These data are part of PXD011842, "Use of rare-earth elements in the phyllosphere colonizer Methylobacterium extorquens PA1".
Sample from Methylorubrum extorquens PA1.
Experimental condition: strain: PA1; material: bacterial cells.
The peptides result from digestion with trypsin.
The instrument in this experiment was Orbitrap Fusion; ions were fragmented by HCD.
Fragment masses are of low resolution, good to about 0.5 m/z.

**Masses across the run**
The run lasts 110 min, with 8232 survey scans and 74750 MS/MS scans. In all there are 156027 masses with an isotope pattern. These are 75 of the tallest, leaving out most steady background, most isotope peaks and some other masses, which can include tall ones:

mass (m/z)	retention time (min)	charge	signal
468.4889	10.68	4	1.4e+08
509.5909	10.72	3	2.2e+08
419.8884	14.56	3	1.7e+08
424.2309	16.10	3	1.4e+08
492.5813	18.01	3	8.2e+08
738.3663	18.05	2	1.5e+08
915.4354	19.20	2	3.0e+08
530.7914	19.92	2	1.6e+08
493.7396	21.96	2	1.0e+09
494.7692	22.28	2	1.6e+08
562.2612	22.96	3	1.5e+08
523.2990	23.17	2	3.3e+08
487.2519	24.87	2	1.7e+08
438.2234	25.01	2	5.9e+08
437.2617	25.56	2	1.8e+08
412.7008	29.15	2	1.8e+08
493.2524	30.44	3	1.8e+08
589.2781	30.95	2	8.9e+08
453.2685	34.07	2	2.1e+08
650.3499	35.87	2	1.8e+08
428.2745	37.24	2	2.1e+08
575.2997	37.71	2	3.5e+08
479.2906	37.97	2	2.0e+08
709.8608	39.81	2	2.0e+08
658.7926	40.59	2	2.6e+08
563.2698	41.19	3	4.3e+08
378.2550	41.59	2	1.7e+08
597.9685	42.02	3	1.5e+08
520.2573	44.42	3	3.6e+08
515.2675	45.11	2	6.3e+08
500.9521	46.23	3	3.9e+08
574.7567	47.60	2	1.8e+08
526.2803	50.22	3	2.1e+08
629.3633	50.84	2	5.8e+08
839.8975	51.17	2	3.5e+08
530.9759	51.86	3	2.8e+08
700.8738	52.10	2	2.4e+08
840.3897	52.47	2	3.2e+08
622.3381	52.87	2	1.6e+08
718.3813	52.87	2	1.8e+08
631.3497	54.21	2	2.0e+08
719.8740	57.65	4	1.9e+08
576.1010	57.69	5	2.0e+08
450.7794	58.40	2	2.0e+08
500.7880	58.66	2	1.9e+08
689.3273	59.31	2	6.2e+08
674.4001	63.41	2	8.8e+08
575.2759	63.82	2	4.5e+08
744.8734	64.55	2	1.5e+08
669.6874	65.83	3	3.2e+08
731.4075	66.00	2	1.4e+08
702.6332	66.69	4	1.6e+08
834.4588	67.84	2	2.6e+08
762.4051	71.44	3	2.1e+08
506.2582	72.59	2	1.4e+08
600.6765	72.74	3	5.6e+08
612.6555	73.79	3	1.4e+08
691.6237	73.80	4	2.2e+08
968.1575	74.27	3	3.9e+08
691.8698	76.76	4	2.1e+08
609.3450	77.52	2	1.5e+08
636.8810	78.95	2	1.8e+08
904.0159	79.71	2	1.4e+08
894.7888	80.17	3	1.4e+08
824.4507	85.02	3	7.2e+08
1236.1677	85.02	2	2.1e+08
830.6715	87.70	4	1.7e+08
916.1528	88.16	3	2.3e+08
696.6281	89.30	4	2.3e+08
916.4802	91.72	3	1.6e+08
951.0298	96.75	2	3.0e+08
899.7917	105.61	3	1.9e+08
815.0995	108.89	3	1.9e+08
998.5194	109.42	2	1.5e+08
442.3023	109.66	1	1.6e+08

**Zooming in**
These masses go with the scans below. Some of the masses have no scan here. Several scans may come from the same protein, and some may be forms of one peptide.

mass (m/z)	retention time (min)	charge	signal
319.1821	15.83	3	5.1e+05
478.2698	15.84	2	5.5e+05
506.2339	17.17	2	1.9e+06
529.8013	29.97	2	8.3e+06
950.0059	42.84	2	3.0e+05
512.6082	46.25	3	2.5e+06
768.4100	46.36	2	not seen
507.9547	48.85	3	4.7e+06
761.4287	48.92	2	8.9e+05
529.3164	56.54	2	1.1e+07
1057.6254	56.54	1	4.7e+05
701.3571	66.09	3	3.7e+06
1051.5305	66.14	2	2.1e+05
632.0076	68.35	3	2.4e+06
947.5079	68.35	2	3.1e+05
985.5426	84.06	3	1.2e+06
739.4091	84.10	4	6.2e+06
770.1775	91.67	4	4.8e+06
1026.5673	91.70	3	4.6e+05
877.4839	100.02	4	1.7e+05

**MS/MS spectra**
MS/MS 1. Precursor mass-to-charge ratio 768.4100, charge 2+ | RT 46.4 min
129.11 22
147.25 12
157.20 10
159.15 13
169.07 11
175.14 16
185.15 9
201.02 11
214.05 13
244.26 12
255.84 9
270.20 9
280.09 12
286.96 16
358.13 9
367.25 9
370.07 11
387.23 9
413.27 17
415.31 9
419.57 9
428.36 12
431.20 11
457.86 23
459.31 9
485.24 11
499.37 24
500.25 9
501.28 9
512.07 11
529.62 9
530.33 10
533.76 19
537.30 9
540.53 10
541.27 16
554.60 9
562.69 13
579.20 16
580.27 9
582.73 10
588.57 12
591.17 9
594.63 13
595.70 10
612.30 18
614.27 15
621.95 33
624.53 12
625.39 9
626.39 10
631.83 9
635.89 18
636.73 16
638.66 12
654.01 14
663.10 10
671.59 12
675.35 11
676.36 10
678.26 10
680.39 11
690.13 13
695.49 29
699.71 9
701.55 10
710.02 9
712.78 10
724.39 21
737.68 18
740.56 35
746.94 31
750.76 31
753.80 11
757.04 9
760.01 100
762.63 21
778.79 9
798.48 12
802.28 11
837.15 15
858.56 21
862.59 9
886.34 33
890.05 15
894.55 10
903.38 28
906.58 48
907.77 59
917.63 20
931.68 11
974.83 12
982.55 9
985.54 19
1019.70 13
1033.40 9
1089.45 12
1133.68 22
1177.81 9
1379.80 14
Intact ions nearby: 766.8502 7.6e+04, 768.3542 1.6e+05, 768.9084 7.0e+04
Labelled peaks: [(175.14, "y1"), (621.95, "y6"), (837.15, "y9"), (214.05, "b2"), (985.54, "b11"), (129.11, "a1"), (614.27, "a6")]
Candidate sequences:
1. RGMILAGSAGAFAASR: 99%
From: Formylmethanofuran dehydrogenase subunit C (Mext_1824, A0ABF7PFK3, Methylorubrum extorquens)

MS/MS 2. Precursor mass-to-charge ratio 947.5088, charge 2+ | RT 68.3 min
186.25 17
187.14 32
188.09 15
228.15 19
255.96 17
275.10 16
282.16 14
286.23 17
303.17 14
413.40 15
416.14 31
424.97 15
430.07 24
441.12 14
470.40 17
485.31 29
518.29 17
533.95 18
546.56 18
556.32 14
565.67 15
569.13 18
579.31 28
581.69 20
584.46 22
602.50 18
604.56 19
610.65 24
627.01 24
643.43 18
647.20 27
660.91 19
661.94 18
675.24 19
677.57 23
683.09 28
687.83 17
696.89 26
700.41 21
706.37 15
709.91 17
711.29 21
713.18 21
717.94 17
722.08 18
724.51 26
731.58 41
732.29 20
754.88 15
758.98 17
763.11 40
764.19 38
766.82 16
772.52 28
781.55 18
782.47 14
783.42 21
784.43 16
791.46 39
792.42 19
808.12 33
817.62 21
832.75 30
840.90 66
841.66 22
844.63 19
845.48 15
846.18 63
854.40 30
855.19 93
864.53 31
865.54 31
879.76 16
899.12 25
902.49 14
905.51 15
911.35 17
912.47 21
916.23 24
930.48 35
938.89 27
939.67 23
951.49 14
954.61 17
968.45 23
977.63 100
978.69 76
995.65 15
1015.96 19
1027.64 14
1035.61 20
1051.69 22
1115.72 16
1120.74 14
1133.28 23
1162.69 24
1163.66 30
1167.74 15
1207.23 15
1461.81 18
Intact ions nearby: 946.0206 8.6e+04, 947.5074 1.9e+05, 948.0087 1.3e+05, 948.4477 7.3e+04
Labelled peaks: [(187.14, "y2"), (286.23, "y3"), (546.56, "y5"), (732.29, "y7"), (579.31, "b5"), (864.53, "b8"), (977.63, "b9"), (1162.69, "b11"), (1461.81, "b14"), (731.58, "b14^2"), (303.17, "b2-NH3"), (938.89, "prec-H2O^2"), (978.69, "b9 M+1")]
Candidate sequences:
1. RYSGDLATLGKGELFVPA: 99%
From: Formylmethanofuran dehydrogenase subunit C (Mext_1824, A0ABF7PFK3, Methylorubrum extorquens)

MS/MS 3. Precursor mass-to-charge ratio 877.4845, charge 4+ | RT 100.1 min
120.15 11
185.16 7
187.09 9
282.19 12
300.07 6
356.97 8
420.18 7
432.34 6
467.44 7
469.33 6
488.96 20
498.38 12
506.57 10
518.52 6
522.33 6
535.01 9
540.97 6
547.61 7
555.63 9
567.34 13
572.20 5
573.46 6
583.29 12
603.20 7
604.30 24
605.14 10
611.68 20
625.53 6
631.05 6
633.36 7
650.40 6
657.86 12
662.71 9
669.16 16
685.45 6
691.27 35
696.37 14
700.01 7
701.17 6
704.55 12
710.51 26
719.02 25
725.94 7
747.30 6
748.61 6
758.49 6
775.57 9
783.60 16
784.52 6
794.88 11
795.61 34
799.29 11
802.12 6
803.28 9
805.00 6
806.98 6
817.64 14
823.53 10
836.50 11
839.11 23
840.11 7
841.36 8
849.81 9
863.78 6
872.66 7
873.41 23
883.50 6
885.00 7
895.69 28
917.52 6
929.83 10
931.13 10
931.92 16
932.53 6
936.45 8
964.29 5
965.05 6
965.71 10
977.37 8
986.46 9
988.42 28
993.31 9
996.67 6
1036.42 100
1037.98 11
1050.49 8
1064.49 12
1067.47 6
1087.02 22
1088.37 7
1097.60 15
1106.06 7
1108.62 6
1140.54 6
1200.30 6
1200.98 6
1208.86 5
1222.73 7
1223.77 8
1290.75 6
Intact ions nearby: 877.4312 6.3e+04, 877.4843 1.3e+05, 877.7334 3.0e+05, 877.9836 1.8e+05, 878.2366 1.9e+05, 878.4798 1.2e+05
Labelled peaks: [(420.18, "y4"), (604.30, "y6"), (710.51, "y14^2"), (795.61, "y16^2"), (839.11, "y17^2"), (895.69, "y18^2"), (1036.42, "y21^2"), (691.27, "y21^3"), (1087.02, "y22^2"), (1200.30, "y24^2"), (498.38, "b9^2"), (1108.62, "b10"), (1222.73, "b11"), (988.42, "b19^2"), (650.40, "b6-H2O"), (719.02, "b13^2 or y22-H2O^3"), (931.13, "y19^2 or b27^3"), (605.14, "y6 M+1")]
Candidate sequences:
1. GDLPERVDLLNITPLALSGLSETEAGKLAIGTSR: 90%
From: Formylmethanofuran dehydrogenase subunit C (Mext_1824, A0ABF7PFK3, Methylorubrum extorquens)

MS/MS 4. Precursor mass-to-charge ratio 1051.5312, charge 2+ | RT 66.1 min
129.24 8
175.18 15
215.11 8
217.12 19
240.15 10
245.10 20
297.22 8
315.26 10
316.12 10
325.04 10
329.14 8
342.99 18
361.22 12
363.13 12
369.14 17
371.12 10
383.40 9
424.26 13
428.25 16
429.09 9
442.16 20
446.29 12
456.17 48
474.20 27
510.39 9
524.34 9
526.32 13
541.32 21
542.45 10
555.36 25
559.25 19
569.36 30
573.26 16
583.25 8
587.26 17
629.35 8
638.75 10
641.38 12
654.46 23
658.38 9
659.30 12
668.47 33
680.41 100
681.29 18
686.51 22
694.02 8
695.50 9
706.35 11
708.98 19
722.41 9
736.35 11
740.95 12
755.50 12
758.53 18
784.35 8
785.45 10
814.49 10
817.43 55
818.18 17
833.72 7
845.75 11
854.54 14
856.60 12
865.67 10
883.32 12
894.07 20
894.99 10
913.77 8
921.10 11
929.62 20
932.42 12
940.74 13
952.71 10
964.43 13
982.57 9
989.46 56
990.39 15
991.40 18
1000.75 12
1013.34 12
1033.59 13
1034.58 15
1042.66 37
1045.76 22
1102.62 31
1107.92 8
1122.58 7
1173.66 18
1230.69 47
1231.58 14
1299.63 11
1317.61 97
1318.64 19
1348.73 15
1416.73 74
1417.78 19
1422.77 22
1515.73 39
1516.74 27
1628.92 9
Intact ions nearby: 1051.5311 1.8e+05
Labelled peaks: [(175.18, "y1"), (363.13, "y3"), (526.32, "y4"), (583.25, "y5"), (680.41, "y6"), (817.43, "y7"), (932.42, "y8"), (989.46, "y9"), (1102.62, "y10"), (1173.66, "y11"), (1230.69, "y12"), (1317.61, "y13"), (659.30, "y13^2"), (1416.73, "y14"), (708.98, "y14^2"), (1515.73, "y15"), (758.53, "y15^2"), (1628.92, "y16"), (865.67, "y17^2"), (894.07, "y18^2"), (245.10, "b2"), (316.12, "b3"), (474.20, "b5"), (587.26, "b6"), (686.51, "b7"), (785.45, "b8"), (1000.75, "b11"), (1422.77, "b15"), (1299.63, "y13-H2O"), (456.17, "b5-H2O"), (569.36, "b6-H2O"), (668.47, "b7-H2O"), (854.54, "b9-H2O"), (982.57, "b11-H2O"), (217.12, "a2"), (446.29, "a5"), (559.25, "a6"), (658.38, "a7"), (929.62, "b10 or y19^2"), (1042.66, "prec-H2O^2"), (681.29, "y6 M+1"), (990.39, "y9 M+1"), (1231.58, "y12 M+1"), (1318.64, "y13 M+1"), (1417.78, "y14 M+1"), (1516.74, "y15 M+1")]
Candidate sequences:
1. MIAGTIVVSGALGDHPGYGMR: 99%
From: Formylmethanofuran dehydrogenase subunit C (Mext_1824, A0ABF7PFK3, Methylorubrum extorquens)

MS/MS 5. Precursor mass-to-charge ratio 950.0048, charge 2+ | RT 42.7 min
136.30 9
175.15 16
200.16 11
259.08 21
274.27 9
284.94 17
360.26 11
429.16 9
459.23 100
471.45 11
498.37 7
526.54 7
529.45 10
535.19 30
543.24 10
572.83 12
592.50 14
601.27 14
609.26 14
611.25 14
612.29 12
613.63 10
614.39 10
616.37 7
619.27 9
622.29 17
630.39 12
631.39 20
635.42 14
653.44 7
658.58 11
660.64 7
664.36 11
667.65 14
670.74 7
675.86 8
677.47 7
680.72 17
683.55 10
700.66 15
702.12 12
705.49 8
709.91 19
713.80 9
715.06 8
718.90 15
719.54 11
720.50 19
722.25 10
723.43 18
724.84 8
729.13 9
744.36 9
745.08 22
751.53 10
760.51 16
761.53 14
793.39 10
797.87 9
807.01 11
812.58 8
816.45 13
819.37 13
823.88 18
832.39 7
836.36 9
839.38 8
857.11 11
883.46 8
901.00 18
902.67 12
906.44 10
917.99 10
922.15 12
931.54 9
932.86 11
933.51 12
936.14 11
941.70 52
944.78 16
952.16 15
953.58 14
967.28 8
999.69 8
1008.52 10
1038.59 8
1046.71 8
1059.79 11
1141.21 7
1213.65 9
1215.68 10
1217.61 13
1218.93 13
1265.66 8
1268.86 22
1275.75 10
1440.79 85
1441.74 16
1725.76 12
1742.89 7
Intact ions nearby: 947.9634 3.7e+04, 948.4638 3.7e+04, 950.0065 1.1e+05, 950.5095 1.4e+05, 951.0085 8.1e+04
Labelled peaks: [(175.15, "y1"), (360.26, "y3"), (459.23, "y4"), (631.39, "y6"), (760.51, "y7"), (1215.68, "y11"), (1742.89, "y17"), (1268.86, "b13"), (1440.79, "b15"), (614.39, "y6-NH3"), (609.26, "b7-H2O"), (200.16, "a3"), (471.45, "a6"), (1441.74, "b15 M+1")]
Candidate sequences:
1. VGAALSQGSIRVEGDVGQR: 99%
From: Formylmethanofuran dehydrogenase subunit C (Mext_1824, A0ABF7PFK3, Methylorubrum extorquens)

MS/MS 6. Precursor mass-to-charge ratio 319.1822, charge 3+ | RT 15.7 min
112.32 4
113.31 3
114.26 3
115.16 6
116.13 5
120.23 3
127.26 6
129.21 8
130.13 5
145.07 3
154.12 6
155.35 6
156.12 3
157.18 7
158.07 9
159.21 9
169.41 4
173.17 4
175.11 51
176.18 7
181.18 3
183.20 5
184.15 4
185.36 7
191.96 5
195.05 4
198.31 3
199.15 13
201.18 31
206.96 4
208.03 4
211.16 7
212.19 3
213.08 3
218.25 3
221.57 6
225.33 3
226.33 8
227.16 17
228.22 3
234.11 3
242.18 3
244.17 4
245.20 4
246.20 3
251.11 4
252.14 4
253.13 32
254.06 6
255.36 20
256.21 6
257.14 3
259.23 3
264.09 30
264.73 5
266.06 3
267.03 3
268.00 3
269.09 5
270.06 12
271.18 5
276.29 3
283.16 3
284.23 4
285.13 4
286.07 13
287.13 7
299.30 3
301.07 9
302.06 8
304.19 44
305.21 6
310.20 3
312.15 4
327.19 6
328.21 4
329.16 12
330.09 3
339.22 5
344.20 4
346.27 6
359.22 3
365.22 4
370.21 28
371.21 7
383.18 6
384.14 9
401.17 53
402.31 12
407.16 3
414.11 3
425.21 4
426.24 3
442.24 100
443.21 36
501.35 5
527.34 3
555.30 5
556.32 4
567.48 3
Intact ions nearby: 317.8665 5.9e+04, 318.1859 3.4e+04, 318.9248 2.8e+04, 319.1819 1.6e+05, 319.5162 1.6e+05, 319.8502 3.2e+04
Labelled peaks: [(175.11, "y1"), (304.19, "y2"), (401.17, "y3"), (201.18, "y3^2"), (327.19, "b3"), (442.24, "b4"), (555.30, "b5"), (158.07, "y1-NH3"), (286.07, "y2-H2O"), (384.14, "y3-NH3"), (253.13, "b2-NH3"), (402.31, "y3 M+1"), (443.21, "b4 M+1")]
Candidate sequences:
1. LRGDLPER: 99%
From: Formylmethanofuran dehydrogenase subunit C (Mext_1824, A0ABF7PFK3, Methylorubrum extorquens)

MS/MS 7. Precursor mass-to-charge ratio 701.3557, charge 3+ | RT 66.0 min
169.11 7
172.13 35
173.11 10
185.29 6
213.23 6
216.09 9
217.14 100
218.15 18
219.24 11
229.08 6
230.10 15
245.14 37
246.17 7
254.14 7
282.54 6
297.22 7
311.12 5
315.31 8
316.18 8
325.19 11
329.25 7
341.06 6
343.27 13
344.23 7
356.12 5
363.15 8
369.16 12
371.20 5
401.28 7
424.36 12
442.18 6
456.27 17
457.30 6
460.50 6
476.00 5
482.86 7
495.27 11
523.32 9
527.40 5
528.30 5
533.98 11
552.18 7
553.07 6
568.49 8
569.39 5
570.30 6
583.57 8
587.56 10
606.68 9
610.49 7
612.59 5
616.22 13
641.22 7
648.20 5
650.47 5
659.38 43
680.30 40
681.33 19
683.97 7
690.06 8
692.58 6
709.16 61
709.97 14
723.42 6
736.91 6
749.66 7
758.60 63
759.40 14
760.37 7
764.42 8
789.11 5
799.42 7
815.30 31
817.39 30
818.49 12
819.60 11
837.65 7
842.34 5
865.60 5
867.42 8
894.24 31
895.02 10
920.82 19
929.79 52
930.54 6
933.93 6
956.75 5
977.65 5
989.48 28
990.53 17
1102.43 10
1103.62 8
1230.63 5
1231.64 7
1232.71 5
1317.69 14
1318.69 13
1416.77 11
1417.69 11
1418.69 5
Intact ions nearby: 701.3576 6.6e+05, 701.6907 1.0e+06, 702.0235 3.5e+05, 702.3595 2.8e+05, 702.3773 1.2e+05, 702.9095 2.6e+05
Same neutral mass as scan 4, at another charge and at about the same time. Recurring here: scan 4's y12, y13, y13^2, y14, y14^2, y15^2, y17^2 and y18^2.
Labelled peaks: [(363.15, "y3"), (680.30, "y6"), (817.39, "y7"), (989.48, "y9"), (495.27, "y9^2"), (1102.43, "y10"), (587.56, "y11^2"), (1230.63, "y12"), (616.22, "y12^2"), (1317.69, "y13"), (659.38, "y13^2"), (1416.77, "y14"), (709.16, "y14^2"), (758.60, "y15^2"), (815.30, "y16^2"), (865.60, "y17^2"), (894.24, "y18^2"), (929.79, "y19^2"), (245.14, "b2"), (789.11, "b17^2"), (799.42, "y7-H2O"), (217.14, "a2"), (456.27, "b5-H2O or b10-H2O^2"), (681.33, "y6 M+1"), (818.49, "y7 M+1"), (990.53, "y9 M+1"), (1103.62, "y10 M+1"), (1318.69, "y13 M+1"), (1417.69, "y14 M+1")]
Candidate sequences:
1. MIAGTIVVSGALGDHPGYGMR: 99%
From: Formylmethanofuran dehydrogenase subunit C (Mext_1824, A0ABF7PFK3, Methylorubrum extorquens)

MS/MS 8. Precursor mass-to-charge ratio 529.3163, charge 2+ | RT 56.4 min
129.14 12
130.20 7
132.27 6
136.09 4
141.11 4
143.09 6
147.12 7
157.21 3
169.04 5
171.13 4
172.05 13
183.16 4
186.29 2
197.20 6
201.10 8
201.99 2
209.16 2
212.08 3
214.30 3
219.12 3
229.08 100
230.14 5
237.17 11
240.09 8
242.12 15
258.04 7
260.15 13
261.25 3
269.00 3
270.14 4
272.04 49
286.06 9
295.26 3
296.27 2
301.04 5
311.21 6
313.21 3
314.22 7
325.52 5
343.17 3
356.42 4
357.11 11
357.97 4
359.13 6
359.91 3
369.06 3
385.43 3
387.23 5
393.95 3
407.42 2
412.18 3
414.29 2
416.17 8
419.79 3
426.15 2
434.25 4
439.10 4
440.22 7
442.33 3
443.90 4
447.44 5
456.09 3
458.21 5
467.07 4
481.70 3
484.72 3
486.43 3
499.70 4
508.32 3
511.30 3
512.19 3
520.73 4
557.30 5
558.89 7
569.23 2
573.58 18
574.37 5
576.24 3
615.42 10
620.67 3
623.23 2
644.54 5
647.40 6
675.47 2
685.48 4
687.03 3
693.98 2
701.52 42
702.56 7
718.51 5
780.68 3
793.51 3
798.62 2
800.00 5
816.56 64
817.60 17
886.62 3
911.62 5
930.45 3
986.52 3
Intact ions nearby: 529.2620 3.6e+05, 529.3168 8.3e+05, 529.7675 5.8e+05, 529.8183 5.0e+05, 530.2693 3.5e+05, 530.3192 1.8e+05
Labelled peaks: [(147.12, "y1"), (260.15, "y2"), (573.58, "y5"), (644.54, "y6"), (701.52, "y7"), (816.56, "y8"), (986.52, "y10"), (129.14, "b2"), (242.12, "b3"), (357.11, "b4"), (414.29, "b5"), (702.56, "y7 M+1"), (817.60, "y8 M+1")]
Candidate sequences:
1. AGLDGATLVIK: 99%
From: Formylmethanofuran dehydrogenase subunit C (Mext_1824, A0ABF7PFK3, Methylorubrum extorquens)

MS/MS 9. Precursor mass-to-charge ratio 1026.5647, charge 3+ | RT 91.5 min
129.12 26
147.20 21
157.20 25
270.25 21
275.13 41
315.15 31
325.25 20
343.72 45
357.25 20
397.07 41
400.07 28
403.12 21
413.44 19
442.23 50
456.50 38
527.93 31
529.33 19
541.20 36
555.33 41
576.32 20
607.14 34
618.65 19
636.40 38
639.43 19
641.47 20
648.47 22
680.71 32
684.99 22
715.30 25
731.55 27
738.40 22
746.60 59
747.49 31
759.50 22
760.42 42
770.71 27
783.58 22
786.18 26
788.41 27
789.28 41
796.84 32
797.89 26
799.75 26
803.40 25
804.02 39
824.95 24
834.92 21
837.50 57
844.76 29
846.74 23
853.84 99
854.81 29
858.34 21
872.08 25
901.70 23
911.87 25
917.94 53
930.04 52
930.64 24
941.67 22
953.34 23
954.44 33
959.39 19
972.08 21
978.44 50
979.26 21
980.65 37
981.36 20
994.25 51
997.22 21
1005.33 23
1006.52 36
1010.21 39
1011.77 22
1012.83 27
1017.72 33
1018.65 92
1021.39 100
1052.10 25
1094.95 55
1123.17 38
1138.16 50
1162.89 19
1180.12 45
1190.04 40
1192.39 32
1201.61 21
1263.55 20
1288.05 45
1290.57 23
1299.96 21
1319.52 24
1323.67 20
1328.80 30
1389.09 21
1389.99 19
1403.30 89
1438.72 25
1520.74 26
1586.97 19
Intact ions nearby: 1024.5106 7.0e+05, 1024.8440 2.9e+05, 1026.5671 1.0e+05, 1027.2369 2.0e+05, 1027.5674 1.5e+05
Labelled peaks: [(147.20, "y1"), (275.13, "y3"), (978.44, "y10"), (1021.39, "y20^2"), (917.94, "y26^3"), (270.25, "b2"), (442.23, "b4"), (555.33, "b5"), (576.32, "b10^2"), (746.60, "b13^2"), (853.84, "b15^2"), (994.25, "b18^2"), (129.12, "y1-H2O"), (1586.97, "y16 or b14-H2O"), (979.26, "y10 M+1")]
Candidate sequences:
1. LRGDLPERVDLLNITPLALSGLSETEAGK: 99%
From: Formylmethanofuran dehydrogenase subunit C (Mext_1824, A0ABF7PFK3, Methylorubrum extorquens)

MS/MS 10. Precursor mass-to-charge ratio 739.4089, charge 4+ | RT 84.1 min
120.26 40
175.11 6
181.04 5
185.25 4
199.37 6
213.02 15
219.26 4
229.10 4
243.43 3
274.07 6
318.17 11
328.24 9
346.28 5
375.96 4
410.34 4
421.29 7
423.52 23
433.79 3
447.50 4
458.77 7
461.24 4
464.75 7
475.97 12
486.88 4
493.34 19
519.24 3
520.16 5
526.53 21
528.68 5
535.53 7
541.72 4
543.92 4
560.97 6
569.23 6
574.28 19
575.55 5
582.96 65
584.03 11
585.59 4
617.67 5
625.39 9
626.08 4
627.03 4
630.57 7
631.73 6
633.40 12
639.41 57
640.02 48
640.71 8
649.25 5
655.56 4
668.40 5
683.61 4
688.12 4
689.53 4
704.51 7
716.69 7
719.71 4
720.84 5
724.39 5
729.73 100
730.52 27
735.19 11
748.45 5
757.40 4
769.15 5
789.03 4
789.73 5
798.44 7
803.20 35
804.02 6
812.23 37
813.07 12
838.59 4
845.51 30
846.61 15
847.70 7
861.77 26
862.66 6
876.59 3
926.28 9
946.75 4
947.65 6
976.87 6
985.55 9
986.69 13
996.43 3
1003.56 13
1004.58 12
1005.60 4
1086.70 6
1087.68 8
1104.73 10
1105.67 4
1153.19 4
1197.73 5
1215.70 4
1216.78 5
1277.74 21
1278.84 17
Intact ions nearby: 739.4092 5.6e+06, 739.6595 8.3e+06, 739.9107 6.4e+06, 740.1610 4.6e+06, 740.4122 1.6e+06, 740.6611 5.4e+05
Labelled peaks: [(175.11, "y1"), (274.07, "y2"), (421.29, "y3"), (633.40, "y5"), (748.45, "y6"), (845.51, "y7"), (423.52, "y7^2"), (1003.56, "y9"), (1104.73, "y10"), (475.97, "b10^2"), (526.53, "b11^2"), (582.96, "b12^2"), (1277.74, "b13"), (639.41, "b13^2"), (812.23, "b16^2"), (861.77, "b17^2"), (926.28, "b18^2"), (985.55, "y9-H2O"), (1086.70, "y10-H2O"), (1087.68, "y10-NH3"), (1215.70, "y11-H2O"), (410.34, "b4-H2O"), (729.73, "b15-H2O^2"), (803.20, "b16-H2O^2"), (735.19, "prec-H2O^4"), (120.26, "immonium F"), (846.61, "y7 M+1"), (1105.67, "y10 M+1"), (1278.84, "b13 M+1")]
Candidate sequences:
1. RGTLIAGSHGTLLPTFVETGTPDLVFVR: 99%
From: Formylmethanofuran dehydrogenase subunit C (Mext_1824, A0ABF7PFK3, Methylorubrum extorquens)

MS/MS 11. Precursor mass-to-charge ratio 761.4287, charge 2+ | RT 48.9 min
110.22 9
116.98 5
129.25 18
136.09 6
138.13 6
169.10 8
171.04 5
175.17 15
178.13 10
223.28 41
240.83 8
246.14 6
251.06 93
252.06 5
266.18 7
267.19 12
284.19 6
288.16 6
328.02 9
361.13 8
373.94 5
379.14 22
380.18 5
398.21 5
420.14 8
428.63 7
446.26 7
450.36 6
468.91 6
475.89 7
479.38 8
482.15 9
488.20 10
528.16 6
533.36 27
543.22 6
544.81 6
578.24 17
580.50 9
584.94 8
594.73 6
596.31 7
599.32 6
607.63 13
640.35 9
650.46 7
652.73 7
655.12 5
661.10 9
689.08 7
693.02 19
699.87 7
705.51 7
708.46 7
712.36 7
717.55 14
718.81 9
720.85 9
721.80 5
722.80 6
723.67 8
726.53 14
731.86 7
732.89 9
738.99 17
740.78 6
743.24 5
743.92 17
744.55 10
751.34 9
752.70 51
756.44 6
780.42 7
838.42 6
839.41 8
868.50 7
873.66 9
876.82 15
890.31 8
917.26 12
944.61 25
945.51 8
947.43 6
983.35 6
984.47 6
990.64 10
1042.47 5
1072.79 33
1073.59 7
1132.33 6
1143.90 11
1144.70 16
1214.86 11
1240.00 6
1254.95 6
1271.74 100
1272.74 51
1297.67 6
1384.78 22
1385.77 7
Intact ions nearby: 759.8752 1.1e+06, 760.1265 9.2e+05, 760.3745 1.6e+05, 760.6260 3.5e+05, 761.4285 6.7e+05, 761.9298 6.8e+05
Labelled peaks: [(175.17, "y1"), (288.16, "y2"), (446.26, "y4"), (533.36, "y5"), (873.66, "y8"), (944.61, "y9"), (1072.79, "y10"), (1143.90, "y11"), (1214.86, "y12"), (1271.74, "y13"), (1384.78, "y14"), (693.02, "y14^2"), (251.06, "b2"), (379.14, "b4"), (450.36, "b5"), (578.24, "b6"), (361.13, "b4-H2O"), (223.28, "a2"), (752.70, "prec-H2O^2"), (380.18, "b4 M+1"), (945.51, "y9 M+1"), (1073.59, "y10 M+1"), (1272.74, "y13 M+1"), (1385.77, "y14 M+1")]
Candidate sequences:
1. HLGAAQANLLSGTLR: 99%
From: Formylmethanofuran dehydrogenase subunit C (Mext_1824, A0ABF7PFK3, Methylorubrum extorquens)

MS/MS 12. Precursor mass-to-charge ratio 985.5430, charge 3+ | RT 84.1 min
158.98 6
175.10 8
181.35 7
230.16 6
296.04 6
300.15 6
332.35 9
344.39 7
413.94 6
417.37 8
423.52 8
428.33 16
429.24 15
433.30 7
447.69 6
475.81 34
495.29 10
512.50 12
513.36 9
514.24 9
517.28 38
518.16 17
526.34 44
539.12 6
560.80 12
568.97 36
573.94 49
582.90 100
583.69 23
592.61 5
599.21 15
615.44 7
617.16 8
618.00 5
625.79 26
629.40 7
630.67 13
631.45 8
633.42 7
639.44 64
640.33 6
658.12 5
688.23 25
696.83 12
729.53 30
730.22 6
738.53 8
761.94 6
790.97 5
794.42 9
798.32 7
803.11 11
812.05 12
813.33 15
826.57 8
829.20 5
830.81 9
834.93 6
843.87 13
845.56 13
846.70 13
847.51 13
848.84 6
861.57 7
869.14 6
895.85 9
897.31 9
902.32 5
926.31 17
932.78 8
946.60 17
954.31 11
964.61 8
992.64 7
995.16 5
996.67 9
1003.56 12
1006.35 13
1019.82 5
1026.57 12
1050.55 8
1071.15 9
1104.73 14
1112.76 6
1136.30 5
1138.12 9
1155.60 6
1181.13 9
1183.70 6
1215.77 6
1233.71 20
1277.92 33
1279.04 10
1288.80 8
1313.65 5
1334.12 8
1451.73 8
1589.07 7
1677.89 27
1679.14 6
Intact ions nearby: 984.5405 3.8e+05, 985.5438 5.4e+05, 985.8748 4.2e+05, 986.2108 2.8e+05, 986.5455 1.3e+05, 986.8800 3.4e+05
The same neutral mass as scan 10, in a different charge state and at about the same time. Recurring here: that scan's b16^2, b17^2, b18^2, y1, y5, y7, y7^2 and y10.
Labelled peaks: [(175.10, "y1"), (633.42, "y5"), (845.56, "y7"), (423.52, "y7^2"), (946.60, "y8"), (1104.73, "y10"), (1233.71, "y11"), (790.97, "y14^2"), (1677.89, "y15"), (895.85, "y16^2"), (428.33, "b4"), (475.81, "b10^2"), (526.34, "b11^2"), (582.90, "b12^2"), (1277.92, "b13"), (639.44, "b13^2"), (688.23, "b14^2"), (812.05, "b16^2"), (861.57, "b17^2"), (926.31, "b18^2"), (615.44, "y5-H2O"), (1215.77, "y11-H2O"), (729.53, "b15-H2O^2"), (803.11, "b16-H2O^2"), (738.53, "b15^2 or b8-H2O"), (1279.04, "b13 M+1")]
Candidate sequences:
1. RGTLIAGSHGTLLPTFVETGTPDLVFVR: 99%
From: Formylmethanofuran dehydrogenase subunit C (Mext_1824, A0ABF7PFK3, Methylorubrum extorquens)

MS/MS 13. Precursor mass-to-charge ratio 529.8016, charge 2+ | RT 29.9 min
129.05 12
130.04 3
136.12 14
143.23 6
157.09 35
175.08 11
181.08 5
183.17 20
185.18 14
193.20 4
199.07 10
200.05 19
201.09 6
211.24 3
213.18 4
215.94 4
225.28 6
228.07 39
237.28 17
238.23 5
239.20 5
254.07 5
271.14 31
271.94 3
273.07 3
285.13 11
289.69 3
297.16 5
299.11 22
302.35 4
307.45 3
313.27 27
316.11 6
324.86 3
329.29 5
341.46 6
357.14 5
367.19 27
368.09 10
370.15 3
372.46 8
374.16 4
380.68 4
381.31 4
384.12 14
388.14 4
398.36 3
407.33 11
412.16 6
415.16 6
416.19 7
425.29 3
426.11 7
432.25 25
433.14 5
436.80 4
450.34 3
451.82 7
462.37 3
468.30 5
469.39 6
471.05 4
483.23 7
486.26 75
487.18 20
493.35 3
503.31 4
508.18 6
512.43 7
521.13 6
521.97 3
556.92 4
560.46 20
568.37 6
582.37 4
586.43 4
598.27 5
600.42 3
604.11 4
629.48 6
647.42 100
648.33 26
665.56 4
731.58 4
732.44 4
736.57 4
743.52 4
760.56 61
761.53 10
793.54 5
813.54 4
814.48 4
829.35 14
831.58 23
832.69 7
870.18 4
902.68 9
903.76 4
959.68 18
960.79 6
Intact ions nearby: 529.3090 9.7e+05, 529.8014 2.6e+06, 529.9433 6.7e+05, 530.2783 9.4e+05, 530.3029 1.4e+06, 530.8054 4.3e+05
Labelled peaks: [(175.08, "y1"), (432.25, "y4"), (560.46, "y5"), (647.42, "y6"), (760.56, "y7"), (831.58, "y8"), (902.68, "y9"), (959.68, "y10"), (157.09, "b2"), (228.07, "b3"), (299.11, "b4"), (629.48, "y6-H2O"), (813.54, "y8-H2O"), (407.33, "y8-H2O^2"), (129.05, "a2"), (200.05, "a3"), (271.14, "a4 or y2-NH3"), (433.14, "y4 M+1"), (648.33, "y6 M+1"), (761.53, "y7 M+1"), (832.69, "y8 M+1"), (903.76, "y9 M+1"), (960.79, "y10 M+1")]
Candidate sequences:
1. VGAALSQGSIR: 99%
From: Formylmethanofuran dehydrogenase subunit C (Mext_1824, A0ABF7PFK3, Methylorubrum extorquens)

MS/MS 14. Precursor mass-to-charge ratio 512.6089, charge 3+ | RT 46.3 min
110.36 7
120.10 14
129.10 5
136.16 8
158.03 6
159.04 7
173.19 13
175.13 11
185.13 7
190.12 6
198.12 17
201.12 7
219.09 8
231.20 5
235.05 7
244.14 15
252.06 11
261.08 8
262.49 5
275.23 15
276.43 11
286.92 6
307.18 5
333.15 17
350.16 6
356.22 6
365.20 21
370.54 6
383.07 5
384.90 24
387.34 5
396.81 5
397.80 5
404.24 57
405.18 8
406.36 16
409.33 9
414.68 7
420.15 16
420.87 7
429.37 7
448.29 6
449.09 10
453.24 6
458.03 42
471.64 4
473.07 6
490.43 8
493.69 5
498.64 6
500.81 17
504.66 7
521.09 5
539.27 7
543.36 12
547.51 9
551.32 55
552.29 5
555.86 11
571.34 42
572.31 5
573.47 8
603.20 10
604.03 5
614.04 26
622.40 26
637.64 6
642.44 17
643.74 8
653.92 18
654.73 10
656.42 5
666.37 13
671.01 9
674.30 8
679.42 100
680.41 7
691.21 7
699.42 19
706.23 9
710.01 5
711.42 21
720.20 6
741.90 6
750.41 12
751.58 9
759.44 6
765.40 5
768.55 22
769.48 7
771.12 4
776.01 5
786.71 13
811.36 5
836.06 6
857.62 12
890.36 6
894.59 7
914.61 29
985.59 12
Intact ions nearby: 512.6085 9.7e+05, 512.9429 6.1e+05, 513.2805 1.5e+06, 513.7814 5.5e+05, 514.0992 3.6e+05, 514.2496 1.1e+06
Same neutral mass as scan 1, in a different charge state and at about the same time. The peaks in common include scan 1's b11, y1 and y6.
Labelled peaks: [(175.13, "y1"), (333.15, "y3"), (404.24, "y4"), (551.32, "y5"), (622.40, "y6"), (679.42, "y7"), (750.41, "y8"), (894.59, "y10"), (173.19, "b3^2"), (571.34, "b5"), (642.44, "b6"), (699.42, "b7"), (857.62, "b9"), (429.37, "b9^2"), (914.61, "b10"), (458.03, "b10^2"), (985.59, "b11"), (244.14, "y2-H2O"), (384.90, "b8-H2O^2"), (129.10, "a1"), (543.36, "a5"), (120.10, "immonium F"), (405.18, "y4 M+1"), (552.29, "y5 M+1"), (572.31, "b5 M+1"), (680.41, "y7 M+1")]
Candidate sequences:
1. RGMILAGSAGAFAASR: 99%
From: Formylmethanofuran dehydrogenase subunit C (Mext_1824, A0ABF7PFK3, Methylorubrum extorquens)

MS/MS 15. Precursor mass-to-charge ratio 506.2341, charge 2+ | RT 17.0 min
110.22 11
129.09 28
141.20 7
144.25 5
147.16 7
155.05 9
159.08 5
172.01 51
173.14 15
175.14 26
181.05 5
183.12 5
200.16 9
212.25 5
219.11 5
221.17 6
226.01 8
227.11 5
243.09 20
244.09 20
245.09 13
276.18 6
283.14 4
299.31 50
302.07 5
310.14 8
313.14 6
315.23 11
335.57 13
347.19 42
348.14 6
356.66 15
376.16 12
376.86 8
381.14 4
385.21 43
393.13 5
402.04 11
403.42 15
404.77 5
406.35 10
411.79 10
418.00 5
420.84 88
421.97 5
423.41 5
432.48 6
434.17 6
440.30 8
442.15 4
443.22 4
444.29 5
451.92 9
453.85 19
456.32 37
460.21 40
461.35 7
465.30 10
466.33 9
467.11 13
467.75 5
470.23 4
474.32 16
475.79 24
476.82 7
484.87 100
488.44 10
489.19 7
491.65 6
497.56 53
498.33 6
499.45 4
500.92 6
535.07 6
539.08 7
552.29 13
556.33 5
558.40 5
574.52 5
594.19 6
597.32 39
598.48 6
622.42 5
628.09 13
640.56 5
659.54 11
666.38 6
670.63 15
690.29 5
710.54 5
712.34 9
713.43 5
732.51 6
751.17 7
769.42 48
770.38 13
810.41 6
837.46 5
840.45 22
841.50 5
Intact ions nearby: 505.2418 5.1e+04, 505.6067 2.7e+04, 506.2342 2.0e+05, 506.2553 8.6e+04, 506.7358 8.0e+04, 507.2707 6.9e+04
Labelled peaks: [(175.14, "y1"), (347.19, "y3"), (460.21, "y4"), (597.32, "y5"), (299.31, "y5^2"), (712.34, "y6"), (356.66, "y6^2"), (769.42, "y7"), (385.21, "y7^2"), (840.45, "y8"), (420.84, "y8^2"), (456.32, "y9^2"), (172.01, "b2"), (243.09, "b3"), (552.29, "b6"), (837.46, "b9"), (497.56, "prec-H2O^2"), (110.22, "immonium H"), (461.35, "y4 M+1"), (598.48, "y5 M+1"), (713.43, "y6 M+1"), (770.38, "y7 M+1"), (841.50, "y8 M+1")]
Candidate sequences:
1. [Carbamyl]-GAAGDHLGDR: 85%
From: Formylmethanofuran dehydrogenase subunit C (Mext_1824, A0ABF7PFK3, Methylorubrum extorquens)

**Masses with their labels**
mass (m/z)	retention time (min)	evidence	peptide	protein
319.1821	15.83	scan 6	LRGDLPER	Formylmethanofuran dehydrogenase subunit C (A0ABF7PFK3)
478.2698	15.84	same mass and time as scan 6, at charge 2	LRGDLPER	Formylmethanofuran dehydrogenase subunit C (A0ABF7PFK3)
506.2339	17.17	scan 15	[Carbamyl]-GAAGDHLGDR	Formylmethanofuran dehydrogenase subunit C (A0ABF7PFK3)
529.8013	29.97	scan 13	VGAALSQGSIR	Formylmethanofuran dehydrogenase subunit C (A0ABF7PFK3)
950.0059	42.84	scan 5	VGAALSQGSIRVEGDVGQR	Formylmethanofuran dehydrogenase subunit C (A0ABF7PFK3)
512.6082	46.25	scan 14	RGMILAGSAGAFAASR	Formylmethanofuran dehydrogenase subunit C (A0ABF7PFK3)
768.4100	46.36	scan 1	RGMILAGSAGAFAASR	Formylmethanofuran dehydrogenase subunit C (A0ABF7PFK3)
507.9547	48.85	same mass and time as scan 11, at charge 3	HLGAAQANLLSGTLR	Formylmethanofuran dehydrogenase subunit C (A0ABF7PFK3)
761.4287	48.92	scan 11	HLGAAQANLLSGTLR	Formylmethanofuran dehydrogenase subunit C (A0ABF7PFK3)
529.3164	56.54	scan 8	AGLDGATLVIK	Formylmethanofuran dehydrogenase subunit C (A0ABF7PFK3)
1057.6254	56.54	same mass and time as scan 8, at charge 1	AGLDGATLVIK	Formylmethanofuran dehydrogenase subunit C (A0ABF7PFK3)
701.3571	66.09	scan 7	MIAGTIVVSGALGDHPGYGMR	Formylmethanofuran dehydrogenase subunit C (A0ABF7PFK3)
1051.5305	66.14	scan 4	MIAGTIVVSGALGDHPGYGMR	Formylmethanofuran dehydrogenase subunit C (A0ABF7PFK3)
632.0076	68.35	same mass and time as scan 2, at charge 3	RYSGDLATLGKGELFVPA	Formylmethanofuran dehydrogenase subunit C (A0ABF7PFK3)
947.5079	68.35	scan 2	RYSGDLATLGKGELFVPA	Formylmethanofuran dehydrogenase subunit C (A0ABF7PFK3)
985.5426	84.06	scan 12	RGTLIAGSHGTLLPTFVETGTPDLVFVR	Formylmethanofuran dehydrogenase subunit C (A0ABF7PFK3)
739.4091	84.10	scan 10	RGTLIAGSHGTLLPTFVETGTPDLVFVR	Formylmethanofuran dehydrogenase subunit C (A0ABF7PFK3)
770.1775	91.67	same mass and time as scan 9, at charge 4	LRGDLPERVDLLNITPLALSGLSETEAGK	Formylmethanofuran dehydrogenase subunit C (A0ABF7PFK3)
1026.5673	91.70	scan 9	LRGDLPERVDLLNITPLALSGLSETEAGK	Formylmethanofuran dehydrogenase subunit C (A0ABF7PFK3)
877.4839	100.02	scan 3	GDLPERVDLLNITPLALSGLSETEAGKLAIGTSR	Formylmethanofuran dehydrogenase subunit C (A0ABF7PFK3)

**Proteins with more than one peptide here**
- Scans 1, 2, 3, 4, 5, 6, 7, 8, 9, 10, 11, 12, 13, 14 and 15: 12 peptides of Formylmethanofuran dehydrogenase subunit C (Mext_1824, A0ABF7PFK3, Methylorubrum extorquens). These scans cover residues 6-41, 72-90, 138-158, 161-225 and 233-265 of its 265 residues.